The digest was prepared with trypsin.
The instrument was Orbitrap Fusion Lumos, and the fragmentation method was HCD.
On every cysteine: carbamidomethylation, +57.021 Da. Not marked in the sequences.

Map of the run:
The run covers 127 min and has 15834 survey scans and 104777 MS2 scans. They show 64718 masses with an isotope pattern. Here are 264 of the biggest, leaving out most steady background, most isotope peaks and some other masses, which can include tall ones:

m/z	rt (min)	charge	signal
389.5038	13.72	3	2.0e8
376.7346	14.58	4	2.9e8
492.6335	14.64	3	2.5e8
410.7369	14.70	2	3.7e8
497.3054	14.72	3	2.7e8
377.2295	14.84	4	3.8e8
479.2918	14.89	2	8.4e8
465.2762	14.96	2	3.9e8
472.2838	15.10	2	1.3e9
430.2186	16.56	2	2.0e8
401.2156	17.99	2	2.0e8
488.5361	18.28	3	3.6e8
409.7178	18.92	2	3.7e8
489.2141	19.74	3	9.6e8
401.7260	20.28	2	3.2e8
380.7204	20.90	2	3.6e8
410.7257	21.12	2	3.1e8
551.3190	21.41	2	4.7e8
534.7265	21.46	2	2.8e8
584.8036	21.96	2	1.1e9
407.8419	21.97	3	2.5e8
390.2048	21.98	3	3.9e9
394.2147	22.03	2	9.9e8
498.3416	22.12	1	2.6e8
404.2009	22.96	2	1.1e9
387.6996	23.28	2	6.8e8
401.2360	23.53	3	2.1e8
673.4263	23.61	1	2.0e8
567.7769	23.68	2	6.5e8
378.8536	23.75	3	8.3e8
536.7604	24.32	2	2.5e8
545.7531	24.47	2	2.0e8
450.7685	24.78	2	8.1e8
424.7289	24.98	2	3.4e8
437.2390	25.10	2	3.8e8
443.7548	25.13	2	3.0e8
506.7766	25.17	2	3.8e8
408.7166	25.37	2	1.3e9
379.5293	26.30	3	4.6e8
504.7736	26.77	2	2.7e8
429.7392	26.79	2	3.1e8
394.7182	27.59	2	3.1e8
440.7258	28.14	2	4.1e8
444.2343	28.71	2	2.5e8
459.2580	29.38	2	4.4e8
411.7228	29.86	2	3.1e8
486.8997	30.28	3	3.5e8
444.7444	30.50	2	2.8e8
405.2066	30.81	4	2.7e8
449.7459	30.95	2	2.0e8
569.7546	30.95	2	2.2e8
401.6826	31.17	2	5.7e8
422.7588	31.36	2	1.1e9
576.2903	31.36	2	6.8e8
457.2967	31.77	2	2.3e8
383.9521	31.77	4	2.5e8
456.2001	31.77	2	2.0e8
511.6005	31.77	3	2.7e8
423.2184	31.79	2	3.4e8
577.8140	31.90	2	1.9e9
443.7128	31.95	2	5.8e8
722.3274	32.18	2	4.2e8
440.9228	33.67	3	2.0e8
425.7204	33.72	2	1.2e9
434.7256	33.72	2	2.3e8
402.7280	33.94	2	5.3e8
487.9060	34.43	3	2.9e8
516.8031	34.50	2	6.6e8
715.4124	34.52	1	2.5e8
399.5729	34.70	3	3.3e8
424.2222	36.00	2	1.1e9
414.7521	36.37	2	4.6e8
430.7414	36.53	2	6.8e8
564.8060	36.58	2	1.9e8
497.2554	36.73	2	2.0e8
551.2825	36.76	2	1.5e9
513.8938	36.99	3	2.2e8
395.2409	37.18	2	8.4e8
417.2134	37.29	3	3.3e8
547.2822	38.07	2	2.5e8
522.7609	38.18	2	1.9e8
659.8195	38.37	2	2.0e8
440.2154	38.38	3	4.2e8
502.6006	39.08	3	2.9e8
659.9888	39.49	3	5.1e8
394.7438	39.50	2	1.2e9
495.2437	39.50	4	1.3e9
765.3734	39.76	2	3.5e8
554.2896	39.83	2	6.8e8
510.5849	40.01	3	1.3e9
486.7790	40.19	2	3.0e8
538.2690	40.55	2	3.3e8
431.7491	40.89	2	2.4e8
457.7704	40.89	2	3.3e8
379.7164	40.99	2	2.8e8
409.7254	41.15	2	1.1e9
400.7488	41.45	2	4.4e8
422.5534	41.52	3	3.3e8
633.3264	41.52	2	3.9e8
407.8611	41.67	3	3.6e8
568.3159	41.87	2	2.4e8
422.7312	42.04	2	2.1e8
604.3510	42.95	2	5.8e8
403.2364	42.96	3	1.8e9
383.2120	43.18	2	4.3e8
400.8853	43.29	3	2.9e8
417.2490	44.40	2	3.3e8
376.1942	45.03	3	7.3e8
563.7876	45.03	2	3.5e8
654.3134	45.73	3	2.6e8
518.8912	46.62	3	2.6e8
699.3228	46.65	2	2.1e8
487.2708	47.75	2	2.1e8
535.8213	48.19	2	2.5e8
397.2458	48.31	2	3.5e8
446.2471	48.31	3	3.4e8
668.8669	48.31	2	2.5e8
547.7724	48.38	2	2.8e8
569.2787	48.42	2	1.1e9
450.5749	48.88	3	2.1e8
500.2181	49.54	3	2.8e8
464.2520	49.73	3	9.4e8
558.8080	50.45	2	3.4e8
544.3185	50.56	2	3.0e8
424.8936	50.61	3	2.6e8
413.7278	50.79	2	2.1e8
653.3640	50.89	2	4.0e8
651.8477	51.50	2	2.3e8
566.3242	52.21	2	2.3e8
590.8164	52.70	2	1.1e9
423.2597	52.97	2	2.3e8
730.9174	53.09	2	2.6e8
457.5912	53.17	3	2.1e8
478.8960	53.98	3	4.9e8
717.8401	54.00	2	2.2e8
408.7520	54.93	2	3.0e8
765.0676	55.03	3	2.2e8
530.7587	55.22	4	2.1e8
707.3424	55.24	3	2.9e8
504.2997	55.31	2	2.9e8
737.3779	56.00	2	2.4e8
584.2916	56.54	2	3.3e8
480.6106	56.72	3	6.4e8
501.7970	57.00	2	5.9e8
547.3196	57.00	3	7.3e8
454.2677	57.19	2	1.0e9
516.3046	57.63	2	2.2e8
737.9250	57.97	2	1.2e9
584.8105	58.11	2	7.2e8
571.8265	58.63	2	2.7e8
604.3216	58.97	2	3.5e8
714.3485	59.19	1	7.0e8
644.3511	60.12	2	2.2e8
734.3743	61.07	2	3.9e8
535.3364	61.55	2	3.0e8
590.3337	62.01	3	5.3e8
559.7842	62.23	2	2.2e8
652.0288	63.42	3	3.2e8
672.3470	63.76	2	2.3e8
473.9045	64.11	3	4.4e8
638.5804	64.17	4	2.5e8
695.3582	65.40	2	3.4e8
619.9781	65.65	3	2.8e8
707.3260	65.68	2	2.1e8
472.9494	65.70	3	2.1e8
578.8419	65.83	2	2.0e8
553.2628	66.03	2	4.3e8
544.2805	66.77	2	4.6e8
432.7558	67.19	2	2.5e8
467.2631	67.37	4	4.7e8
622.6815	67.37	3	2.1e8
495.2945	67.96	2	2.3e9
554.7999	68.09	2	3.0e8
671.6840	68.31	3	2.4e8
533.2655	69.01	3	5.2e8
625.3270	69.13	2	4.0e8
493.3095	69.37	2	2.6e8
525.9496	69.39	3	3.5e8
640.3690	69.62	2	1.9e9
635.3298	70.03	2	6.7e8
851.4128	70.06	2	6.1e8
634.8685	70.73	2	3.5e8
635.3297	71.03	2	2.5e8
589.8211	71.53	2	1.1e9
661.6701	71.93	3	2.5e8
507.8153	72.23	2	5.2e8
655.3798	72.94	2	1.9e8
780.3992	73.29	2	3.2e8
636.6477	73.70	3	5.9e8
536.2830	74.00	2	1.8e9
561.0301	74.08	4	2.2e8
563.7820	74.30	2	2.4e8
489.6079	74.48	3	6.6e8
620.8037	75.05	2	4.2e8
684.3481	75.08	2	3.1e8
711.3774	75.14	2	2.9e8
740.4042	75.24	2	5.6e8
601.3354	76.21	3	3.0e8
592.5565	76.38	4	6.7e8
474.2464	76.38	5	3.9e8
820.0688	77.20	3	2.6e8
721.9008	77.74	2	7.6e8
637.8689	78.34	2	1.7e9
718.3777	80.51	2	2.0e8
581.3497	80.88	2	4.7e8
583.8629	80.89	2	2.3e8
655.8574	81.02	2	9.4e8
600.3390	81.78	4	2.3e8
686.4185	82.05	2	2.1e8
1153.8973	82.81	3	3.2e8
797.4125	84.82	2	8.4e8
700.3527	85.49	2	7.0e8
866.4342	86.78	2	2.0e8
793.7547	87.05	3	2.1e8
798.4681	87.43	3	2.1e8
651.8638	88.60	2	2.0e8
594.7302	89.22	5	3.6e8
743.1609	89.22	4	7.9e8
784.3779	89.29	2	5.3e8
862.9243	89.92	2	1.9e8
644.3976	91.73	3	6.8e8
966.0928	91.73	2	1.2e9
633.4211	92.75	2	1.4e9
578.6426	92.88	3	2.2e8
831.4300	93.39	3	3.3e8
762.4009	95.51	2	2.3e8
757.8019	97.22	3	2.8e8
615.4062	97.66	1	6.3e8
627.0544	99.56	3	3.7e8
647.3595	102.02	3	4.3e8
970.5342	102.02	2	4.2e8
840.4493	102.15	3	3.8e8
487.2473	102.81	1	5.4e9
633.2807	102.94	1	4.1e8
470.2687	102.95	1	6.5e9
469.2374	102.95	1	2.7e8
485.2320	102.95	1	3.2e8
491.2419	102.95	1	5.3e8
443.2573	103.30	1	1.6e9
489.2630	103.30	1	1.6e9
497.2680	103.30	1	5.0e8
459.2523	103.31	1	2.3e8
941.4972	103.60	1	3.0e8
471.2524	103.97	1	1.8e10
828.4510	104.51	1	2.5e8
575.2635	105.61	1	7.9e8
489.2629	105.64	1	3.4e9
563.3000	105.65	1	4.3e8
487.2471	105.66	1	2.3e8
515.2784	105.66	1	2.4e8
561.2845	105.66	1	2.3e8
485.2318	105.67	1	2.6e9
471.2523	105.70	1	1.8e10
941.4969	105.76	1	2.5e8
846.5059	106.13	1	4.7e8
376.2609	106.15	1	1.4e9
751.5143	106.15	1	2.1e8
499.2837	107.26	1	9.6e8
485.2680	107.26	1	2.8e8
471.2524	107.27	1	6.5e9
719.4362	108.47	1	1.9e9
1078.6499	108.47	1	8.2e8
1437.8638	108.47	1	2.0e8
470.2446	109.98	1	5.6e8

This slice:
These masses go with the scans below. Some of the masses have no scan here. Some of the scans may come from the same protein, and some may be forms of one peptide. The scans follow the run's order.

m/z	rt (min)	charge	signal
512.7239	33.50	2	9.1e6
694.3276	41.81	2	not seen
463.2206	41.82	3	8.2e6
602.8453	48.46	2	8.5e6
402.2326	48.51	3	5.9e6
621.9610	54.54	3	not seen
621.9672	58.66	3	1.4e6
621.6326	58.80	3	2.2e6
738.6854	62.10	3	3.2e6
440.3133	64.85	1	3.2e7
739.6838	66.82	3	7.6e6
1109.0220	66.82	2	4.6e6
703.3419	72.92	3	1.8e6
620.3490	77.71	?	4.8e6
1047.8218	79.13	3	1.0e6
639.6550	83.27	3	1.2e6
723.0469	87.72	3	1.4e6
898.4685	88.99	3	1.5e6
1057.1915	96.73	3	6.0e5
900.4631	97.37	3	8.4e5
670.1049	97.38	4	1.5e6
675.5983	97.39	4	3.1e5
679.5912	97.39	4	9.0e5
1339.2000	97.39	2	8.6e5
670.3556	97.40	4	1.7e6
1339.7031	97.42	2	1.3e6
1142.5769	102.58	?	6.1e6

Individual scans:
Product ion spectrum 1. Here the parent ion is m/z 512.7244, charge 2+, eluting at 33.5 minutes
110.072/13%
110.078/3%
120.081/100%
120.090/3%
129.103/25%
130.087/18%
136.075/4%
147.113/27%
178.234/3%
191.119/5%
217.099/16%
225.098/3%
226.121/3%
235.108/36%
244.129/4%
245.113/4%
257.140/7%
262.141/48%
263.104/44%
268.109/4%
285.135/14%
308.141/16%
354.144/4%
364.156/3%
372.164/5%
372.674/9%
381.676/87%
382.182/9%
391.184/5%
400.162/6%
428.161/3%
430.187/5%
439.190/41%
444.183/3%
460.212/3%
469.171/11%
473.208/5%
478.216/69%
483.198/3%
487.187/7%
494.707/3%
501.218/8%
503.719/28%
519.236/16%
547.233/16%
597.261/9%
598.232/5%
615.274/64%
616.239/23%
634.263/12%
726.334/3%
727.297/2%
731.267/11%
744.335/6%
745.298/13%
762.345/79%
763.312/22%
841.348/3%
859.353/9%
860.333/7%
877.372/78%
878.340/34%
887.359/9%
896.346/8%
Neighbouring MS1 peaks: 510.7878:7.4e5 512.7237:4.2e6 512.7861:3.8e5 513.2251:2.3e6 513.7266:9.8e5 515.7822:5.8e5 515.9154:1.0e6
ID: FDFHSEDK
Confidence in the match: 0.99
Interpreted peaks: 110.072 -> imm H, 120.081 -> imm F, 129.103 -> y1-H2O, 130.087 -> y1-NH3, 147.113 -> y1, 225.098 -> int. HS, 235.108 -> a2, 244.129 -> y2-H2O, 245.113 -> y2-NH3, 257.140 -> int. FH-CO, 262.141 -> y2, 263.104 -> b2, 285.135 -> int. FH, 308.141 -> y5++, 354.144 -> int. HSE, 372.674 -> y6-H2O++, 381.676 -> y6++, 391.184 -> y3, 400.162 -> int. DFH, 430.187 -> y7-H2O++, 439.190 -> y7++, 469.171 -> int. HSED, 478.216 -> y4, 503.719 -> precursor-H2O++, 519.236 -> a4, 547.233 -> b4, 597.261 -> y5-H2O, 615.274 -> y5, 634.263 -> b5, 744.335 -> y6-H2O, 745.298 -> b6-H2O, 762.345 -> y6, 763.312 -> b6, 859.353 -> y7-H2O, 877.372 -> y7, 878.340 -> b7

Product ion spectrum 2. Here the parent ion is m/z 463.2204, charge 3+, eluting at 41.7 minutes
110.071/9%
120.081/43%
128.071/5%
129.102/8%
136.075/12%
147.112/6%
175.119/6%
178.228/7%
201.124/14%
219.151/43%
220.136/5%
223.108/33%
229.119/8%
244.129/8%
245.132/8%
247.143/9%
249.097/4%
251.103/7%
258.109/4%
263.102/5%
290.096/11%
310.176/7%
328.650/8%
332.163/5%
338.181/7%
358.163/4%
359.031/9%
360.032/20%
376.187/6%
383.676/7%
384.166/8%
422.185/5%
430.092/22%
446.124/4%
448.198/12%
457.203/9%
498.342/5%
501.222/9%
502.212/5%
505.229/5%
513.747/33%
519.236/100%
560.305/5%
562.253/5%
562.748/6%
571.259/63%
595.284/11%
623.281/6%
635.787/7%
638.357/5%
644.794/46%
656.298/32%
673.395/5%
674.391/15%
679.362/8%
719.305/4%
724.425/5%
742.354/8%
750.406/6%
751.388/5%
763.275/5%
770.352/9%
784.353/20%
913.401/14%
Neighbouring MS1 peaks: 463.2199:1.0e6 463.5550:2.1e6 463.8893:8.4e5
ID: VFDLEQHPSCR
Confidence in the match: 0.99
Interpreted peaks: 110.071 -> imm H, 120.081 -> imm F, 175.119 -> y1, 201.124 -> int. DL-CO, 219.151 -> a2, 229.119 -> int. DL, 247.143 -> b2, 258.109 -> int. EQ, 263.102 -> int. FD, 328.650 -> y5++, 358.163 -> int. DLE, 376.187 -> int. FDL, 383.676 -> y6-H2O++, 384.166 -> y6-NH3++, 422.185 -> y3, 448.198 -> y7-H2O++, 457.203 -> y7++, 501.222 -> y4-H2O, 502.212 -> y4-NH3, 505.229 -> y8-NH3++, 513.747 -> y8++, 519.236 -> y4, 562.253 -> y9-H2O++, 562.748 -> y9-NH3++, 571.259 -> y9++, 635.787 -> y10-H2O++, 644.794 -> y10++, 656.298 -> y5, 784.353 -> y6, 913.401 -> y7

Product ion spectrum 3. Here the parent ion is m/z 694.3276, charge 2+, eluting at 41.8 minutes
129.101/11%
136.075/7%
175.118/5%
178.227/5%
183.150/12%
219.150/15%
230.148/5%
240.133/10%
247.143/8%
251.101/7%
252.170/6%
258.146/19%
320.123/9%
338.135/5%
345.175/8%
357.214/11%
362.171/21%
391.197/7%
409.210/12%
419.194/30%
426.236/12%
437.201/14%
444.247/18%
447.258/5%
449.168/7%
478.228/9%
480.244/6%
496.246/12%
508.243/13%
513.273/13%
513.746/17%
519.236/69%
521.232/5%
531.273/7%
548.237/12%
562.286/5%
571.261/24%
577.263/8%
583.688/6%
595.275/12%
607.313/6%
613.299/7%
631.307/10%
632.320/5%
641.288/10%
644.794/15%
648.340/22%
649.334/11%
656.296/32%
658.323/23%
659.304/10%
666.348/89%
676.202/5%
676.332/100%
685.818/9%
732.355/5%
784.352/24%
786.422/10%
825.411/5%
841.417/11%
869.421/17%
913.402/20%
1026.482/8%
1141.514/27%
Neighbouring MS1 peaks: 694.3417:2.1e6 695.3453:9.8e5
Same neutral mass as scan 2, in a different charge state and at about the same time. The peaks in common include scan 2's y1, y4, y5, y6, y7, y8++, y9++ and y10++.
ID: VFDLEQHPSCR
Confidence in the match: 0.99
Interpreted peaks: 175.118 -> y1, 219.150 -> a2, 247.143 -> b2, 362.171 -> b3, 513.746 -> y8++, 519.236 -> y4, 571.261 -> y9++, 644.794 -> y10++, 656.296 -> y5, 685.818 -> precursor-NH3++, 732.355 -> b6, 784.352 -> y6, 869.421 -> b7, 913.402 -> y7, 1026.482 -> y8, 1141.514 -> y9

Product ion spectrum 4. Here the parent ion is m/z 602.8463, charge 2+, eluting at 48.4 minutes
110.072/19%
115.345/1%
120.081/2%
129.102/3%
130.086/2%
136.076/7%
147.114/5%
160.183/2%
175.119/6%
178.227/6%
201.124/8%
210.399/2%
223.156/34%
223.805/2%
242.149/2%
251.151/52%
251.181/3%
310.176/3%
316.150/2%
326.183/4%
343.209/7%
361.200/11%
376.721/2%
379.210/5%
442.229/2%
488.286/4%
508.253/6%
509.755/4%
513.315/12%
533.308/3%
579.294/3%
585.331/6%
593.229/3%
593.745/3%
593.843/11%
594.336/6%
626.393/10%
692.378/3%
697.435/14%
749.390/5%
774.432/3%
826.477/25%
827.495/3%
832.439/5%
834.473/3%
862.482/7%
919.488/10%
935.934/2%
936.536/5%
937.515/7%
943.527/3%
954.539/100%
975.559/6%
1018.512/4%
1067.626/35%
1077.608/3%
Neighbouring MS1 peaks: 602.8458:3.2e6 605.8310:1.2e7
ID: HLQEALGLPAR
Confidence in the match: 0.99
Interpreted peaks: 110.072 -> imm H, 175.119 -> y1, 223.156 -> a2, 242.149 -> int. LQ, 251.151 -> b2, 326.183 -> y3-NH3, 343.209 -> y3, 361.200 -> b3-H2O, 379.210 -> b3, 442.229 -> int. LQEA, 508.253 -> b4, 513.315 -> y5, 579.294 -> b5, 593.843 -> precursor-H2O++, 594.336 -> precursor-NH3++, 626.393 -> y6, 692.378 -> b6, 697.435 -> y7, 749.390 -> b7, 826.477 -> y8, 862.482 -> b8, 936.536 -> y9-H2O, 937.515 -> y9-NH3, 954.539 -> y9, 1067.626 -> y10

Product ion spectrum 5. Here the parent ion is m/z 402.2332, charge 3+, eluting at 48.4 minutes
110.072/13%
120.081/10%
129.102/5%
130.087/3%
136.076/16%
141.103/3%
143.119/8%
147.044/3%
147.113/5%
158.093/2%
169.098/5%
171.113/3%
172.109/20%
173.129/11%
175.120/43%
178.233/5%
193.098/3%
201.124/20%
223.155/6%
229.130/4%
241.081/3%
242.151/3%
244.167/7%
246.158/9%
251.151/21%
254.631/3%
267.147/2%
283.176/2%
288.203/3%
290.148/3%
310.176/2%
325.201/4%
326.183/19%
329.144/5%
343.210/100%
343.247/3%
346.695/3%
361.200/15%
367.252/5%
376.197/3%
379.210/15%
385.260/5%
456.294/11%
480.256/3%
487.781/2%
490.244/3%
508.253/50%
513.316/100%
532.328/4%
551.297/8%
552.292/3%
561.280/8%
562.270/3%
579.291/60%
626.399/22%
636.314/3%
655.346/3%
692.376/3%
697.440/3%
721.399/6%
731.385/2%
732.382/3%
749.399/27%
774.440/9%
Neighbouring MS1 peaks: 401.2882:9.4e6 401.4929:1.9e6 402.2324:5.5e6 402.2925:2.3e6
Same neutral mass as scan 4, in a different charge state and at about the same time. The peaks in common include scan 4's b5, b6, b7, y1, y3, y5, y6 and y7.
ID: HLQEALGLPAR
Confidence in the match: 0.99
Interpreted peaks: 110.072 -> imm H, 141.103 -> int. PA-CO, 143.119 -> int. LG-CO, 158.093 -> y1-NH3, 169.098 -> int. PA, 171.113 -> int. LG, 172.109 -> y3++, 175.120 -> y1, 223.155 -> a2, 229.130 -> y2-NH3, 242.151 -> int. LQ, 246.158 -> y2, 251.151 -> b2, 254.631 -> b4++, 290.148 -> b5++, 325.201 -> y3-H2O, 326.183 -> y3-NH3, 343.210 -> y3, 346.695 -> b6++, 361.200 -> b3-H2O, 379.210 -> b3, 456.294 -> y4, 480.256 -> a4, 490.244 -> b4-H2O, 508.253 -> b4, 513.316 -> y5, 551.297 -> a5, 561.280 -> b5-H2O, 562.270 -> b5-NH3, 579.291 -> b5, 626.399 -> y6, 692.376 -> b6, 697.440 -> y7, 721.399 -> a7, 731.385 -> b7-H2O, 749.399 -> b7

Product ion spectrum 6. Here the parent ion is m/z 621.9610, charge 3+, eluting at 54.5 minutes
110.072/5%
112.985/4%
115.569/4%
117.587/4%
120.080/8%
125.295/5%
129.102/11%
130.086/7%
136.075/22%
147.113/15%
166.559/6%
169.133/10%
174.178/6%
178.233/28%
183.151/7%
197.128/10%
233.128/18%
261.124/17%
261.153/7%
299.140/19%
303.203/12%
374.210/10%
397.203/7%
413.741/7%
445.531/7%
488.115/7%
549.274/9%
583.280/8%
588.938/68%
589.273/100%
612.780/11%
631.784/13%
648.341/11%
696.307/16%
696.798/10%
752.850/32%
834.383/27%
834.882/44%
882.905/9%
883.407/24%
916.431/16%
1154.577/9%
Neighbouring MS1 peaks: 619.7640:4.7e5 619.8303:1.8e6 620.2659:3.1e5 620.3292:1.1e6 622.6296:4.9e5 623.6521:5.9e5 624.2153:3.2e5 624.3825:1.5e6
ID: VPYLECSTEHVMN[Deamidated]GVK
Confidence in the match: 0.98
Interpreted peaks: 110.072 -> imm H, 129.102 -> y1-H2O, 130.086 -> y1-NH3, 136.075 -> imm Y, 147.113 -> y1, 169.133 -> a2, 197.128 -> b2, 303.203 -> y3, 374.210 -> int. PYL, 549.274 -> y5, 588.938 -> y15+++, 589.273 -> y15+++ isotope, 631.784 -> y11++, 648.341 -> y6, 696.307 -> y12++, 752.850 -> y13++, 834.383 -> y14++, 834.882 -> y14++ isotope, 882.905 -> y15++

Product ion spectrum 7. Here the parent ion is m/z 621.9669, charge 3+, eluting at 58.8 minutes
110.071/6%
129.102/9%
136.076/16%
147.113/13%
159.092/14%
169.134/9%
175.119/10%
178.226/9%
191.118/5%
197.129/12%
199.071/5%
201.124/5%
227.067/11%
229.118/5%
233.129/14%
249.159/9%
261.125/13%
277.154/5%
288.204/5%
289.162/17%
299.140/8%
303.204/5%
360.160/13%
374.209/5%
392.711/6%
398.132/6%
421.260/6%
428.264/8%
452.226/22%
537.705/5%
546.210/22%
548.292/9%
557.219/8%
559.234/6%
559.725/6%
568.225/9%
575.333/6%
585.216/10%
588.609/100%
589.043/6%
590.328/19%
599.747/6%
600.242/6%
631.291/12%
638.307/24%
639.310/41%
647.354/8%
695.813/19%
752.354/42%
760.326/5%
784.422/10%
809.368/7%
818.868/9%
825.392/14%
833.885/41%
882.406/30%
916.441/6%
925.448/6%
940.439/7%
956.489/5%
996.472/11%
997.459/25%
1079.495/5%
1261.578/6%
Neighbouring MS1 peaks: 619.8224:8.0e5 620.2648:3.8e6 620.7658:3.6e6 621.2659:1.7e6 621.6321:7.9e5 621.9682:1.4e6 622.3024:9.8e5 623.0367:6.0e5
ID: VPYLECSTEHVMNGVK picked at isotope +1
Confidence in the match: 0.99
Interpreted peaks: 110.071 -> imm H, 129.102 -> y1-H2O, 136.076 -> imm Y, 147.113 -> y1, 169.134 -> a2, 197.129 -> b2, 303.204 -> y3, 374.209 -> int. PYL, 392.711 -> y7++, 548.292 -> y5, 588.609 -> y15+++, 631.291 -> y11++, 647.354 -> y6, 695.813 -> y12++, 752.354 -> y13++, 784.422 -> y7, 809.368 -> b14++, 833.885 -> y14++, 882.406 -> y15++, 1079.495 -> b9, 1261.578 -> y11

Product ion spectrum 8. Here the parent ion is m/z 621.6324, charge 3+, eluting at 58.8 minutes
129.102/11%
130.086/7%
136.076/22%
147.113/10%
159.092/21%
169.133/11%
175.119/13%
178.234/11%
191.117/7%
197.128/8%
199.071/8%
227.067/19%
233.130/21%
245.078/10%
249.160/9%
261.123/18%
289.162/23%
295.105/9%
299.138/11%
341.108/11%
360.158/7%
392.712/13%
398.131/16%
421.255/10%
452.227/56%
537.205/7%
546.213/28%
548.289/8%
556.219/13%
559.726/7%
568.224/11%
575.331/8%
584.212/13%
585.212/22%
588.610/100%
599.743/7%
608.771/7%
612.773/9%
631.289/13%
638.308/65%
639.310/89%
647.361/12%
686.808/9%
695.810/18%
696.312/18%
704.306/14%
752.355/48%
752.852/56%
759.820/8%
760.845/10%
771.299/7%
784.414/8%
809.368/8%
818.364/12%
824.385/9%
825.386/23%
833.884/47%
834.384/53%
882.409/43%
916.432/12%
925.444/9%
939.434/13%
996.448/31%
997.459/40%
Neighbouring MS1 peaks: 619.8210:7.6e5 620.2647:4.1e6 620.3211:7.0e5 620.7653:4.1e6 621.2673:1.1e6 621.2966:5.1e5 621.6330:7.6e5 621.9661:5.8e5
Relative to scan 6, the neutral mass is about 0.99 Da lighter. Recurring here: scan 6's b2 and y1. Shifted by that mass, divided by the ion's charge: scan 6's y5 to 548.289, y6 to 647.361, y11++ to 631.289, y12++ to 695.810, y13++ to 752.355.
ID: VPYLECSTEHVMNGVK
Confidence in the match: 0.99
Interpreted peaks: 129.102 -> y1-H2O, 130.086 -> y1-NH3, 136.076 -> imm Y, 147.113 -> y1, 169.133 -> a2, 197.128 -> b2, 392.712 -> y7++, 548.289 -> y5, 588.610 -> y15+++, 608.771 -> b10++, 631.289 -> y11++, 647.361 -> y6, 686.808 -> y12-H2O++, 695.810 -> y12++, 696.312 -> y12++ isotope, 752.355 -> y13++, 752.852 -> y13++ isotope, 784.414 -> y7, 809.368 -> b14++, 833.884 -> y14++, 834.384 -> y14++ isotope, 882.409 -> y15++

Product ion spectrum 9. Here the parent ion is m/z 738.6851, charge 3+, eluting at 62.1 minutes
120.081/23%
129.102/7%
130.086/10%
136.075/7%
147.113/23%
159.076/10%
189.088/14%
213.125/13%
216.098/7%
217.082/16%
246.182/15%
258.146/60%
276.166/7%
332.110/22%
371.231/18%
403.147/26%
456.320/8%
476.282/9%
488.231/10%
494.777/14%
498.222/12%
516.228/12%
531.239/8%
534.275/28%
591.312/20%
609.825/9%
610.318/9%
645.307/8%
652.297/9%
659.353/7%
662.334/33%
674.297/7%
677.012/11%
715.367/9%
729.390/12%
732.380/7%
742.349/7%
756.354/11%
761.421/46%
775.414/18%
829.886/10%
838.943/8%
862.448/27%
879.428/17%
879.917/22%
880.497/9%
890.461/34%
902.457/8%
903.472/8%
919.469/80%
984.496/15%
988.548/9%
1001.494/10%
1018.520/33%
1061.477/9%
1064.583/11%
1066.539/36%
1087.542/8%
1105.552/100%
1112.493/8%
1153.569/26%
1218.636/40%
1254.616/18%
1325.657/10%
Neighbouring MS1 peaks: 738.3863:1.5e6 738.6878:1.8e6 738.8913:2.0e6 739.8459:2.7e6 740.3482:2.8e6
ID: SEDALGTSQATSFGSLQCQVK
Confidence in the match: 0.99
Interpreted peaks: 120.081 -> imm F, 129.102 -> y1-H2O, 130.086 -> y1-NH3, 147.113 -> y1, 159.076 -> int. GT, 189.088 -> a2, 216.098 -> int. SQ, 217.082 -> b2, 246.182 -> y2, 258.146 -> int. GSL, 332.110 -> b3, 403.147 -> b4, 498.222 -> b5-H2O, 516.228 -> b5, 534.275 -> y4, 645.307 -> y5-NH3, 662.334 -> y5, 674.297 -> b7, 775.414 -> y6, 862.448 -> y7, 919.469 -> y8, 1061.477 -> b11, 1066.539 -> y9, 1153.569 -> y10, 1254.616 -> y11, 1325.657 -> y12

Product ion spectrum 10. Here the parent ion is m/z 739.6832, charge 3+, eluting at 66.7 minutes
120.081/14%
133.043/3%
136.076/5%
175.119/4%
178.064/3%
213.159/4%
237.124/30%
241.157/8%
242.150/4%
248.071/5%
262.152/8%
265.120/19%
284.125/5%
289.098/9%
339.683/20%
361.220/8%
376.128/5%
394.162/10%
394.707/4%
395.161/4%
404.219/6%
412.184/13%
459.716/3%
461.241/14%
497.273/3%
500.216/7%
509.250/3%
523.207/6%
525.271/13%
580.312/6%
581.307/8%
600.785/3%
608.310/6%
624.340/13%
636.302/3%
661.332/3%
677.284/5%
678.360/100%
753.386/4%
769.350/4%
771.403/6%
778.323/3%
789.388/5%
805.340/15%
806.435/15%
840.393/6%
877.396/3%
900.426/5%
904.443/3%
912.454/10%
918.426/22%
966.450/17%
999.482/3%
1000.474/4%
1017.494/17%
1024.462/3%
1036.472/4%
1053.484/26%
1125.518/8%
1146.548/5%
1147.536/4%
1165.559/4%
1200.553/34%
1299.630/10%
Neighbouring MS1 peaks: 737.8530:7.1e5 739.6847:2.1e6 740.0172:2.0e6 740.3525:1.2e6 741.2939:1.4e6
ID: TYEPGEQIVFSCQPGYVSR
Confidence in the match: 0.99
Interpreted peaks: 120.081 -> imm F, 133.043 -> imm C(cam), 136.076 -> imm Y, 175.119 -> y1, 213.159 -> int. IV, 237.124 -> a2, 248.071 -> int. SC, 262.152 -> y2, 265.120 -> b2, 284.125 -> int. EPG, 289.098 -> int. CQ, 339.683 -> y6++, 361.220 -> y3, 376.128 -> int. SCQ, 394.162 -> b3, 394.707 -> y7-H2O++, 412.184 -> int. PGEQ, 525.271 -> int. PGEQI, 581.307 -> y5, 600.785 -> y10++, 624.340 -> int. PGEQIV, 661.332 -> y6-NH3, 677.284 -> b6, 678.360 -> y6, 789.388 -> y7-NH3, 805.340 -> b7, 912.454 -> y16++, 918.426 -> b8, 966.450 -> y8, 999.482 -> b9-H2O, 1000.474 -> b9-NH3, 1017.494 -> b9, 1053.484 -> y9, 1146.548 -> b10-H2O, 1147.536 -> b10-NH3, 1200.553 -> y10, 1299.630 -> y11
Further peaks fit a co-eluting peptide: GLAITFVSDENDAK, 2+, precursor 740.37. Ions: 242.150 -> b3, 778.323 -> y7, 877.396 -> y8, 1024.462 -> y9, 1125.518 -> y10

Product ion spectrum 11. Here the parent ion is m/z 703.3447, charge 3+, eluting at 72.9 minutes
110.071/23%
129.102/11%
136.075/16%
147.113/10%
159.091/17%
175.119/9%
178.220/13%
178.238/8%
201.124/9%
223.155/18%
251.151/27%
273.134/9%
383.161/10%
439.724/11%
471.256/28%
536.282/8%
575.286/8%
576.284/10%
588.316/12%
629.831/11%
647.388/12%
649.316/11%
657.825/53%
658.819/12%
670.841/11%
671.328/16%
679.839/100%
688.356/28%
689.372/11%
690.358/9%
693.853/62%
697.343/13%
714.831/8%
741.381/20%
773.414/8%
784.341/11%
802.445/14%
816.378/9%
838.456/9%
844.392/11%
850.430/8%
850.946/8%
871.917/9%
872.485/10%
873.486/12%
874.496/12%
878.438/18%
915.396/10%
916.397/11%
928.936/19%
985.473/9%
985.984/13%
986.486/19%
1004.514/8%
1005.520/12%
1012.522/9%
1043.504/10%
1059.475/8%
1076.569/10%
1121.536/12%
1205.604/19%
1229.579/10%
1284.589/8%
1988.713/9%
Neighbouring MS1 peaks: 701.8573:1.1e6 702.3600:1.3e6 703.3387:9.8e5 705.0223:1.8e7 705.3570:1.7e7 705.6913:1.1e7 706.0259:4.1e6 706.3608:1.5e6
ID: HLDGITWYGWHGSSYSLK picked at isotope +1
Confidence in the match: 0.99
Interpreted peaks: 110.071 -> imm H, 129.102 -> y1-H2O, 136.075 -> imm Y, 147.113 -> y1, 159.091 -> imm W, 223.155 -> a2, 251.151 -> b2, 439.724 -> y8++, 536.282 -> b5, 697.343 -> precursor-NH3+++, 741.381 -> y7, 878.438 -> y8, 915.396 -> b16-H2O++, 928.936 -> y16++, 985.473 -> y17++, 986.486 -> b8, 1043.504 -> b9, 1121.536 -> y10, 1229.579 -> b10, 1284.589 -> y11

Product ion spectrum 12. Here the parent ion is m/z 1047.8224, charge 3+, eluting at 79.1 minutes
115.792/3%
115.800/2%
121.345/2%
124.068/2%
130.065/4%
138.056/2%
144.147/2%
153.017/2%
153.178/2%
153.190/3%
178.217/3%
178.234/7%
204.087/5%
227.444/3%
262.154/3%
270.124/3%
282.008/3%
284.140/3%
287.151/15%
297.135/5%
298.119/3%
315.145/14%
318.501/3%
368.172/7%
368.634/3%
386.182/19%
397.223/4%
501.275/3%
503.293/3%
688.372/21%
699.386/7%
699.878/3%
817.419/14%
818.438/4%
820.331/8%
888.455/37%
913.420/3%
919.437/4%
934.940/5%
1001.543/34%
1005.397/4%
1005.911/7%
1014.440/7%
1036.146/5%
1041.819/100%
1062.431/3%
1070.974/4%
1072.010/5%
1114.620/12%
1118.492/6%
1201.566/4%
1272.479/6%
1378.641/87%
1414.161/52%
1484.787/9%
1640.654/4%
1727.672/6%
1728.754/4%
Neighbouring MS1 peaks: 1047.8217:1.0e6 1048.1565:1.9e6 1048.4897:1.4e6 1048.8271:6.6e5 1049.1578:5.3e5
ID: QWAPEEEEEREEDSPWLLAEGQQLSR
Confidence in the match: 0.90
Interpreted peaks: 262.154 -> y2, 284.140 -> int. PW, 287.151 -> a2, 297.135 -> b2-H2O, 298.119 -> b2-NH3, 315.145 -> b2, 368.172 -> b3-H2O, 386.182 -> b3, 397.223 -> int. PWL, 501.275 -> y9++, 503.293 -> y4, 688.372 -> y6, 699.386 -> y12++, 817.419 -> y7, 820.331 -> b13-H2O++, 888.455 -> y8, 1001.543 -> y9, 1005.397 -> b16-H2O++, 1005.911 -> b16-NH3++, 1041.819 -> precursor-H2O+++, 1062.431 -> b17-NH3++, 1070.974 -> b17++, 1072.010 -> y18++, 1114.620 -> y10, 1118.492 -> b18-H2O++, 1378.641 -> y23++, 1414.161 -> y24++, 1484.787 -> y13, 1640.654 -> b13-NH3, 1727.672 -> b14-NH3

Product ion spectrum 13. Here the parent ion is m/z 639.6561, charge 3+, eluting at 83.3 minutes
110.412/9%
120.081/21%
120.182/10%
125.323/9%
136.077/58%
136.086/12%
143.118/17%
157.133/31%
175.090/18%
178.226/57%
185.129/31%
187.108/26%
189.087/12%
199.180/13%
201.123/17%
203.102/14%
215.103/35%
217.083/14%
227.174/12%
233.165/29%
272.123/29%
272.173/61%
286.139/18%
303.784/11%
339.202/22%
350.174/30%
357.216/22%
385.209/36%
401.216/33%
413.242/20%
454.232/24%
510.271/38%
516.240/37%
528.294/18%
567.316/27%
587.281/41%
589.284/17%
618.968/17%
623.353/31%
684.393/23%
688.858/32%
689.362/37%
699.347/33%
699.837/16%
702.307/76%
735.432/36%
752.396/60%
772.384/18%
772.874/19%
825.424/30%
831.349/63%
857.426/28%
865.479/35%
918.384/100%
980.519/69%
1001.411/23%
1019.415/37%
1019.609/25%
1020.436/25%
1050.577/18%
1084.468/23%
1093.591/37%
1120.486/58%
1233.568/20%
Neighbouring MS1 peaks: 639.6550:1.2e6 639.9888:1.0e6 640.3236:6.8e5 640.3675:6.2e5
ID: VDGLVSLLTTSEDADEPR
Confidence in the match: 0.99
Interpreted peaks: 187.108 -> a2, 215.103 -> b2, 272.123 -> b3, 272.173 -> y2, 286.139 -> int. DGL, 357.216 -> a4, 385.209 -> b4, 401.216 -> y3, 516.240 -> y4, 587.281 -> y5, 684.393 -> b7, 702.307 -> y6, 831.349 -> y7, 918.384 -> y8, 1001.411 -> y9-H2O, 1120.486 -> y10, 1233.568 -> y11

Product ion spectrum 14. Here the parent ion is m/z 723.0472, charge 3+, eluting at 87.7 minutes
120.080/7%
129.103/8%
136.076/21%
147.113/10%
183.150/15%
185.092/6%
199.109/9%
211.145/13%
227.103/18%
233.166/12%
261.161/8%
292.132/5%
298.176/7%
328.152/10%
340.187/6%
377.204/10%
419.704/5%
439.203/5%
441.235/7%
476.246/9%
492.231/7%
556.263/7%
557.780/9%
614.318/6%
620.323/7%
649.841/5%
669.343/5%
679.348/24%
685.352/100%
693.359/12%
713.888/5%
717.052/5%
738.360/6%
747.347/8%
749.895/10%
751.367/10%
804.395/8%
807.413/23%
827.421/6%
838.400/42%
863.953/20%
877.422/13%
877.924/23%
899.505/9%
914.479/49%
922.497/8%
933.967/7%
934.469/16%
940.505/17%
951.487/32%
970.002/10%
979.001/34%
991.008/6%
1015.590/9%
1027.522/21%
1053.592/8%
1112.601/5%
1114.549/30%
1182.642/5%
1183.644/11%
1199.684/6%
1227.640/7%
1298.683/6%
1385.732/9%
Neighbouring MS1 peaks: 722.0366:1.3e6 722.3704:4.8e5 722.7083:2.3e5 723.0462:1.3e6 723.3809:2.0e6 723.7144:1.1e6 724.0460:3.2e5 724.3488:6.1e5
ID: LPETIDLSALYLSMKDTEK
Confidence in the match: 0.99
Interpreted peaks: 129.103 -> y1-H2O, 136.076 -> imm Y, 147.113 -> y1, 183.150 -> a2, 199.109 -> int. PE-CO, 211.145 -> b2, 227.103 -> int. PE, 328.152 -> int. PET, 340.187 -> b3, 377.204 -> y3, 419.704 -> y7++, 441.235 -> b4, 476.246 -> y8++, 492.231 -> y4, 556.263 -> int. PETID, 557.780 -> y9++, 614.318 -> y10++, 620.323 -> y5, 649.841 -> y11++, 669.343 -> b6, 685.352 -> y18+++, 693.359 -> y12++, 717.052 -> precursor-H2O+++, 749.895 -> y13++, 751.367 -> y6, 807.413 -> y14++, 838.400 -> y7, 863.953 -> y15++, 914.479 -> y16++, 922.497 -> b9-H2O, 934.469 -> y8-NH3, 940.505 -> b9, 951.487 -> y8, 970.002 -> y17-H2O++, 979.001 -> y17++, 1027.522 -> y18++, 1053.592 -> b10, 1114.549 -> y9, 1227.640 -> y10, 1298.683 -> y11

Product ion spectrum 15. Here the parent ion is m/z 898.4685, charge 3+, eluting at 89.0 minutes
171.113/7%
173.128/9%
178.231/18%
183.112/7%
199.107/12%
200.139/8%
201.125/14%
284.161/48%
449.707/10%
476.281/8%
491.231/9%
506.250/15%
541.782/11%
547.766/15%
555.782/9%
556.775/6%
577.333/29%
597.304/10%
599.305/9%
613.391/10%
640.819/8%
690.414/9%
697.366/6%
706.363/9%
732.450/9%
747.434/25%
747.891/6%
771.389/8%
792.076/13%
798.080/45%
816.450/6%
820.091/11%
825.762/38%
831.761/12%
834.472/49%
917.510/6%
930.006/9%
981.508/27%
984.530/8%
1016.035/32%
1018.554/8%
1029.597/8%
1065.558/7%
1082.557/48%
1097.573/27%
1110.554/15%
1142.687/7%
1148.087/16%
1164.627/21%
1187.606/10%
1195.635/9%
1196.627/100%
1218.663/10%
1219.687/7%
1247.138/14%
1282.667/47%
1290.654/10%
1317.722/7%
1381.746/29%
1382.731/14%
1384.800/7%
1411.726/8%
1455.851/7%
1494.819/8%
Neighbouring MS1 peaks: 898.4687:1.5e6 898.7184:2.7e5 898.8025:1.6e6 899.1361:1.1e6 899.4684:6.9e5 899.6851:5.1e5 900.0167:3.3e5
ID: LSTPTYGDLNHLVSLTM[Oxidation]SGITTSLR
Confidence in the match: 0.99
Interpreted peaks: 171.113 -> int. GI, 173.128 -> a2, 183.112 -> b2-H2O, 199.107 -> int. TP, 201.125 -> b2, 284.161 -> b3-H2O, 476.281 -> y4, 541.782 -> y10++, 577.333 -> y5, 690.414 -> y6, 697.366 -> b13-H2O++, 706.363 -> b13++, 747.434 -> y7, 798.080 -> y22+++, 816.450 -> y15++, 831.761 -> y23+++, 834.472 -> y8, 917.510 -> y9-CH4SO, 930.006 -> y17++, 981.508 -> y9, 1016.035 -> y19++, 1018.554 -> y10-CH4SO, 1082.557 -> y10, 1097.573 -> y20++, 1148.087 -> y21++, 1187.606 -> y22-H2O++, 1195.635 -> y11, 1196.627 -> y22++, 1247.138 -> y23++, 1282.667 -> y12, 1290.654 -> y24++, 1381.746 -> y13, 1411.726 -> b13, 1494.819 -> y14

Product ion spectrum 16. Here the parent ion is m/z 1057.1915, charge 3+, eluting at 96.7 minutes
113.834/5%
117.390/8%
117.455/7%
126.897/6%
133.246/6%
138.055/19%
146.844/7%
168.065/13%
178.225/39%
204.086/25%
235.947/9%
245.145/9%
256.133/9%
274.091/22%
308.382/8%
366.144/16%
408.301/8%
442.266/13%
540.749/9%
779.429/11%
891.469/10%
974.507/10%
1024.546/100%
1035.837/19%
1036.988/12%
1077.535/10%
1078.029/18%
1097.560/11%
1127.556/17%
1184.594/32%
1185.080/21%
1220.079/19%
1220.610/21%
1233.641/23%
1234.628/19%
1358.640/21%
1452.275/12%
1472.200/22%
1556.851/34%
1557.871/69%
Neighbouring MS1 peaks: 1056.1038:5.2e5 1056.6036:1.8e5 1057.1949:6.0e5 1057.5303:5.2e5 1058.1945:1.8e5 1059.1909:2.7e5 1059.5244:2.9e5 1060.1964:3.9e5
ID: LLGGLM[Oxidation]EADVN[Deamidated]EEGVQEALSFAVSEFNKR
Confidence in the match: 0.80
Interpreted peaks: 891.469 -> y16++, 1078.029 -> y19++, 1097.560 -> y9, 1127.556 -> y20++, 1184.594 -> y10, 1185.080 -> y21++, 1220.610 -> y22++, 1358.640 -> y24++, 1472.200 -> y27++

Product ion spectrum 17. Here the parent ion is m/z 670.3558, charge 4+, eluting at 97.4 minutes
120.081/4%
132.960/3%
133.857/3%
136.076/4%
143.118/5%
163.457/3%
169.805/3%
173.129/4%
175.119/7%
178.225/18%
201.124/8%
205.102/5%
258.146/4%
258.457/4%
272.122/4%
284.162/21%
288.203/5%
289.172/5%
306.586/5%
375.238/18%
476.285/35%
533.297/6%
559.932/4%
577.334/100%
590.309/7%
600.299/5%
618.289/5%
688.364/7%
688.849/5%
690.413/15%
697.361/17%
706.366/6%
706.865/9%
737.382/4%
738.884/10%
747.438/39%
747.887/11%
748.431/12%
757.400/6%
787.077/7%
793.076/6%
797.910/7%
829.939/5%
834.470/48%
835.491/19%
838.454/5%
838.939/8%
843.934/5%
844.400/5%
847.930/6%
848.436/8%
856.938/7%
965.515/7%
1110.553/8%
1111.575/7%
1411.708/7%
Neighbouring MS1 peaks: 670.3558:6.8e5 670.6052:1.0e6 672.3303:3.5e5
ID: LSTPTYGDLNHLVSLTMSGITTSLR picked at isotope +1
Confidence in the match: 0.99
Interpreted peaks: 136.076 -> imm Y, 173.129 -> a2, 175.119 -> y1, 201.124 -> b2, 258.146 -> int. SGI, 284.162 -> b3-H2O, 288.203 -> y2, 289.172 -> y5++, 375.238 -> y3, 476.285 -> y4, 577.334 -> y5, 600.299 -> b11++, 690.413 -> y6, 697.361 -> b13-H2O++, 706.366 -> b13++, 706.865 -> b13++ isotope, 747.438 -> y7, 797.910 -> b15-NH3++, 834.470 -> y8, 847.930 -> b16-H2O++, 848.436 -> b16-NH3++, 856.938 -> b16++, 965.515 -> y9, 1411.708 -> b13

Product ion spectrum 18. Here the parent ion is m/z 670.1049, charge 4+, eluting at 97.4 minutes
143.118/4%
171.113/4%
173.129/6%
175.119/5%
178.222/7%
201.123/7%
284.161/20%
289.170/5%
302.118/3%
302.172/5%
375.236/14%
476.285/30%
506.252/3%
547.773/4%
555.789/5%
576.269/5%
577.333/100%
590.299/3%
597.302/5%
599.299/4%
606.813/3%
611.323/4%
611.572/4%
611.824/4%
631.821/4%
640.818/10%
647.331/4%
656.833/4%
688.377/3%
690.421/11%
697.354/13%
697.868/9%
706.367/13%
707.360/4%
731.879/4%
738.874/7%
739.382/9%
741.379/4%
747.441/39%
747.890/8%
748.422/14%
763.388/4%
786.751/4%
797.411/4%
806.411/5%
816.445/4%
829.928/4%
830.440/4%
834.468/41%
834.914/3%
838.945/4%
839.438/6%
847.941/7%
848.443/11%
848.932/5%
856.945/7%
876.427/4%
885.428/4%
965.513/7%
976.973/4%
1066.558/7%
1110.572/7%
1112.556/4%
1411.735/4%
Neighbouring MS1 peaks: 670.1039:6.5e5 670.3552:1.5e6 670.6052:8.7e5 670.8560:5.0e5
Compared with scan 15, the neutral mass is about 15.99 Da lighter. Recurring here: that scan's b2, b13, b13++, y4, y5, y6, y7 and y8. Moved by the same mass: that scan's y9 to 965.513, y10 to 1066.558.
ID: LSTPTYGDLNHLVSLTMSGITTSLR
Confidence in the match: 0.99
Interpreted peaks: 143.118 -> int. GI-CO, 171.113 -> int. GI, 173.129 -> a2, 175.119 -> y1, 201.123 -> b2, 284.161 -> b3-H2O, 289.170 -> y5++, 302.172 -> b3, 375.236 -> y3, 476.285 -> y4, 577.333 -> y5, 656.833 -> b12++, 690.421 -> y6, 697.354 -> b13-H2O++, 706.367 -> b13++, 747.441 -> y7, 834.468 -> y8, 847.941 -> b16-H2O++, 848.443 -> b16-NH3++, 856.945 -> b16++, 965.513 -> y9, 1066.558 -> y10, 1411.735 -> b13

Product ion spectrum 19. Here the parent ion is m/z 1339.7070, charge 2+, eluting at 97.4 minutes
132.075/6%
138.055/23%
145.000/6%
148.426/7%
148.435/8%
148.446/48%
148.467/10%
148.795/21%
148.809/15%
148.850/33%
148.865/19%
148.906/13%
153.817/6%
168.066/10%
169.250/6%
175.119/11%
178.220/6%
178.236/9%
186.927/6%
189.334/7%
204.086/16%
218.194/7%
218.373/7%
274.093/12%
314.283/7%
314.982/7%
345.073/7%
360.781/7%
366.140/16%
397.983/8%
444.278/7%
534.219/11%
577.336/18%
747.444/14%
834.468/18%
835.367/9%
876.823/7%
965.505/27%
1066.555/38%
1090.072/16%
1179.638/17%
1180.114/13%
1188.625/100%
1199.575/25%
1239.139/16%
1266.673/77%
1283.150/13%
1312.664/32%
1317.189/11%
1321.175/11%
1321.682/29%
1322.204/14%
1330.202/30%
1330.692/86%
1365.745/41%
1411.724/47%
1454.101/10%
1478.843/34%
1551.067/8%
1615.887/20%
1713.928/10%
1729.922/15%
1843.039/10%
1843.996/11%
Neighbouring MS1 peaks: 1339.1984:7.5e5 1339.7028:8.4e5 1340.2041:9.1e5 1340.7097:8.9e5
ID: LSTPTYGDLNHLVSLTMSGITTSLR picked at isotope +1
Confidence in the match: 0.99
Interpreted peaks: 175.119 -> y1, 534.219 -> int. PTYGD, 577.336 -> y5, 747.444 -> y7, 834.468 -> y8, 835.367 -> b8, 965.505 -> y9, 1066.555 -> y10, 1179.638 -> y11, 1180.114 -> y22-NH3++, 1188.625 -> y22++, 1199.575 -> b11, 1239.139 -> y23++, 1266.673 -> y12, 1312.664 -> b12, 1330.202 -> precursor-H2O++, 1330.692 -> precursor-NH3++, 1365.745 -> y13, 1411.724 -> b13, 1478.843 -> y14, 1615.887 -> y15, 1729.922 -> y16, 1843.039 -> y17

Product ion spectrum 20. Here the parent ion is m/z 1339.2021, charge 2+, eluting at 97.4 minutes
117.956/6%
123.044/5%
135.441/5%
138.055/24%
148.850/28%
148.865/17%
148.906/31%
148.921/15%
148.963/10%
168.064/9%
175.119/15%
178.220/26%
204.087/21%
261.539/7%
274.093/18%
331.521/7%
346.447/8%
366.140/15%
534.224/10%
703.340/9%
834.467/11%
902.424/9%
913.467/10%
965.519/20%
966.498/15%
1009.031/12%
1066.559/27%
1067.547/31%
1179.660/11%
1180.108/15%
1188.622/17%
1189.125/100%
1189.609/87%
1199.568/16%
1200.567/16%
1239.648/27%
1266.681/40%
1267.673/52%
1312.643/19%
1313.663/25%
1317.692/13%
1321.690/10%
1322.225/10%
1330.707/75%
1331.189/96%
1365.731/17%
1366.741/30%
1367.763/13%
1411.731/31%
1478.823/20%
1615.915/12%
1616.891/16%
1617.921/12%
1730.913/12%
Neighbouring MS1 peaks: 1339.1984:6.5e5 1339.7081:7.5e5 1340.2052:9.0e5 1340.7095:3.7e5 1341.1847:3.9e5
Same neutral mass as scan 18, at another charge and at about the same time. The peaks in common include scan 18's b13, y1, y8, y9 and y10.
ID: LSTPTYGDLNHLVSLTMSGITTSLR
Confidence in the match: 0.90
Interpreted peaks: 175.119 -> y1, 534.224 -> int. PTYGD, 834.467 -> y8, 913.467 -> b17-H2O++, 965.519 -> y9, 1066.559 -> y10, 1179.660 -> y11, 1180.108 -> y22-NH3++, 1188.622 -> y22++, 1199.568 -> b11, 1200.567 -> b11 isotope, 1266.681 -> y12, 1312.643 -> b12, 1330.707 -> precursor-NH3++, 1365.731 -> y13, 1411.731 -> b13, 1478.823 -> y14, 1615.915 -> y15

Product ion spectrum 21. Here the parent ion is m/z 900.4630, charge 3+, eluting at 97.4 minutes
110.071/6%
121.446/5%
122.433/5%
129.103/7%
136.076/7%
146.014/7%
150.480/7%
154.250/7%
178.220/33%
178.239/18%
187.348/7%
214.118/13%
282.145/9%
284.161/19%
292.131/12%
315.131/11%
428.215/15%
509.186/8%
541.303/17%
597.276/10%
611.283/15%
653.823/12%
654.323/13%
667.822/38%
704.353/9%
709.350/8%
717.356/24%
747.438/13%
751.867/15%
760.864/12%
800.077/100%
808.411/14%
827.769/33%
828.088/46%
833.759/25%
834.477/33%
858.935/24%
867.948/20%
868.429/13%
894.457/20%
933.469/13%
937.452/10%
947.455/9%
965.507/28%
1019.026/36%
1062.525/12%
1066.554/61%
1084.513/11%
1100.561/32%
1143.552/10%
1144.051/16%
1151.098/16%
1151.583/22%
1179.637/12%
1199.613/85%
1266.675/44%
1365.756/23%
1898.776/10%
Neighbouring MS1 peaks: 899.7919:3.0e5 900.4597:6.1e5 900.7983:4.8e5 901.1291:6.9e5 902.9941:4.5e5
Relative to scan 18, the neutral mass is about 21.98 Da heavier. Shared peaks include scan 18's y7, y8, y9 and y10. Shifted by that mass, divided by the ion's charge: scan 18's b12++ to 667.822, b13++ to 717.356, b16++ to 867.948.
ID: LSTPTYGDLNHLVSLTMSGITTSLR + a sodium ion in place of a proton (+21.982 Da) (site open)
Confidence in the match: 0.90
Interpreted peaks: 110.071 -> imm H, 136.076 -> imm Y, 284.161 -> b3-H2O, 611.283 -> b11++, 667.822 -> b12++, 717.356 -> b13++, 747.438 -> y7, 751.867 -> b14-H2O++, 760.864 -> b14++, 800.077 -> y22+++, 808.411 -> b15-H2O++, 833.759 -> y23+++, 834.477 -> y8, 858.935 -> b16-H2O++, 867.948 -> b16++, 894.457 -> precursor-H2O+++, 933.469 -> b17++, 965.507 -> y9, 1019.026 -> y19++, 1066.554 -> y10, 1084.513 -> b10, 1100.561 -> y20++, 1151.098 -> y21++, 1179.637 -> y11, 1199.613 -> y22++, 1266.675 -> y12, 1365.756 -> y13

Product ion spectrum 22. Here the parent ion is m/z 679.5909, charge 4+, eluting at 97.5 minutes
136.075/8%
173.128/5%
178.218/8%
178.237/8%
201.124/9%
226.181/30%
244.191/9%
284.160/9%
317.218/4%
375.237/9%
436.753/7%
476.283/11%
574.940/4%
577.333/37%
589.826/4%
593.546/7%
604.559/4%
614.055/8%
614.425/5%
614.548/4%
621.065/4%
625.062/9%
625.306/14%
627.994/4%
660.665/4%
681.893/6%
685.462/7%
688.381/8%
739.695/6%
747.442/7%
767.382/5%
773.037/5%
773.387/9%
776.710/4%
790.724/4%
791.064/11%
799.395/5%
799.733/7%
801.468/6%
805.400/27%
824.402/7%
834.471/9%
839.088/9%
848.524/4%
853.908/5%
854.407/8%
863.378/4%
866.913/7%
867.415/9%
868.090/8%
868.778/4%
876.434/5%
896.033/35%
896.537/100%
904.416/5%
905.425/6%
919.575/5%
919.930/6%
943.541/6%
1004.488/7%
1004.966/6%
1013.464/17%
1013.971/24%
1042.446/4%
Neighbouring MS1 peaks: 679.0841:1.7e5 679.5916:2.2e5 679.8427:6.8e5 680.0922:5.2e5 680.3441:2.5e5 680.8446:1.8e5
ID: LSTPTYGDLNHLVSLTMSGITTSLR + a calcium ion in place of two protons (+37.947 Da) (site open)
Confidence in the match: 0.40
Interpreted peaks: 136.075 -> imm Y, 173.128 -> a2, 201.124 -> b2, 284.160 -> b3-H2O, 375.237 -> y3, 476.283 -> y4, 577.333 -> y5, 747.442 -> y7, 773.037 -> y21+++, 805.400 -> y22+++, 834.471 -> y8, 839.088 -> y23+++, 866.913 -> b16-H2O++, 867.415 -> b16-NH3++, 868.090 -> y24+++, 1004.966 -> b19-NH3++, 1013.464 -> b19++, 1013.971 -> b19++ isotope

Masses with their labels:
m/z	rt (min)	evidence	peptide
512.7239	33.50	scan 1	FDFHSEDK
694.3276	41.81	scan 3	VFDLEQHPSCR
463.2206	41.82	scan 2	VFDLEQHPSCR
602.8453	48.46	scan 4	HLQEALGLPAR
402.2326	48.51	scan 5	HLQEALGLPAR
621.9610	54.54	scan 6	VPYLECSTEHVMN[Deamidated]GVK
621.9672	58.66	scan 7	VPYLECSTEHVMNGVK picked at isotope +1
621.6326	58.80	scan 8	VPYLECSTEHVMNGVK
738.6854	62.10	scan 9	SEDALGTSQATSFGSLQCQVK
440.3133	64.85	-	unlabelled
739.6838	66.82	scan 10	TYEPGEQIVFSCQPGYVSR
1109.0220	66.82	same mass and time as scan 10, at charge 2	TYEPGEQIVFSCQPGYVSR
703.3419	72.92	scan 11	HLDGITWYGWHGSSYSLK picked at isotope +1
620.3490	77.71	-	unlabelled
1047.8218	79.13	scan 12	QWAPEEEEEREEDSPWLLAEGQQLSR
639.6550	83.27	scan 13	VDGLVSLLTTSEDADEPR
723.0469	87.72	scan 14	LPETIDLSALYLSMKDTEK
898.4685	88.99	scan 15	LSTPTYGDLNHLVSLTM[Oxidation]SGITTSLR
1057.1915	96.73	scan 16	LLGGLM[Oxidation]EADVN[Deamidated]EEGVQEALSFAVSEFNKR (uncertain)
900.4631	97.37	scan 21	LSTPTYGDLNHLVSLTMSGITTSLR and a sodium ion in place of a proton (+21.982 Da), position not fixed by the fragments
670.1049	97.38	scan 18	LSTPTYGDLNHLVSLTMSGITTSLR
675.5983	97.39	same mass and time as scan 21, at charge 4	LSTPTYGDLNHLVSLTMSGITTSLR plus a sodium ion in place of a proton (+21.982 Da), site not determined
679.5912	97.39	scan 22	LSTPTYGDLNHLVSLTMSGITTSLR plus a calcium ion in place of two protons (+37.947 Da), site not determined (only a guess)
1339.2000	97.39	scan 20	LSTPTYGDLNHLVSLTMSGITTSLR
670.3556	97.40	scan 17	LSTPTYGDLNHLVSLTMSGITTSLR picked at isotope +1
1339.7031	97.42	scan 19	LSTPTYGDLNHLVSLTMSGITTSLR picked at isotope +1
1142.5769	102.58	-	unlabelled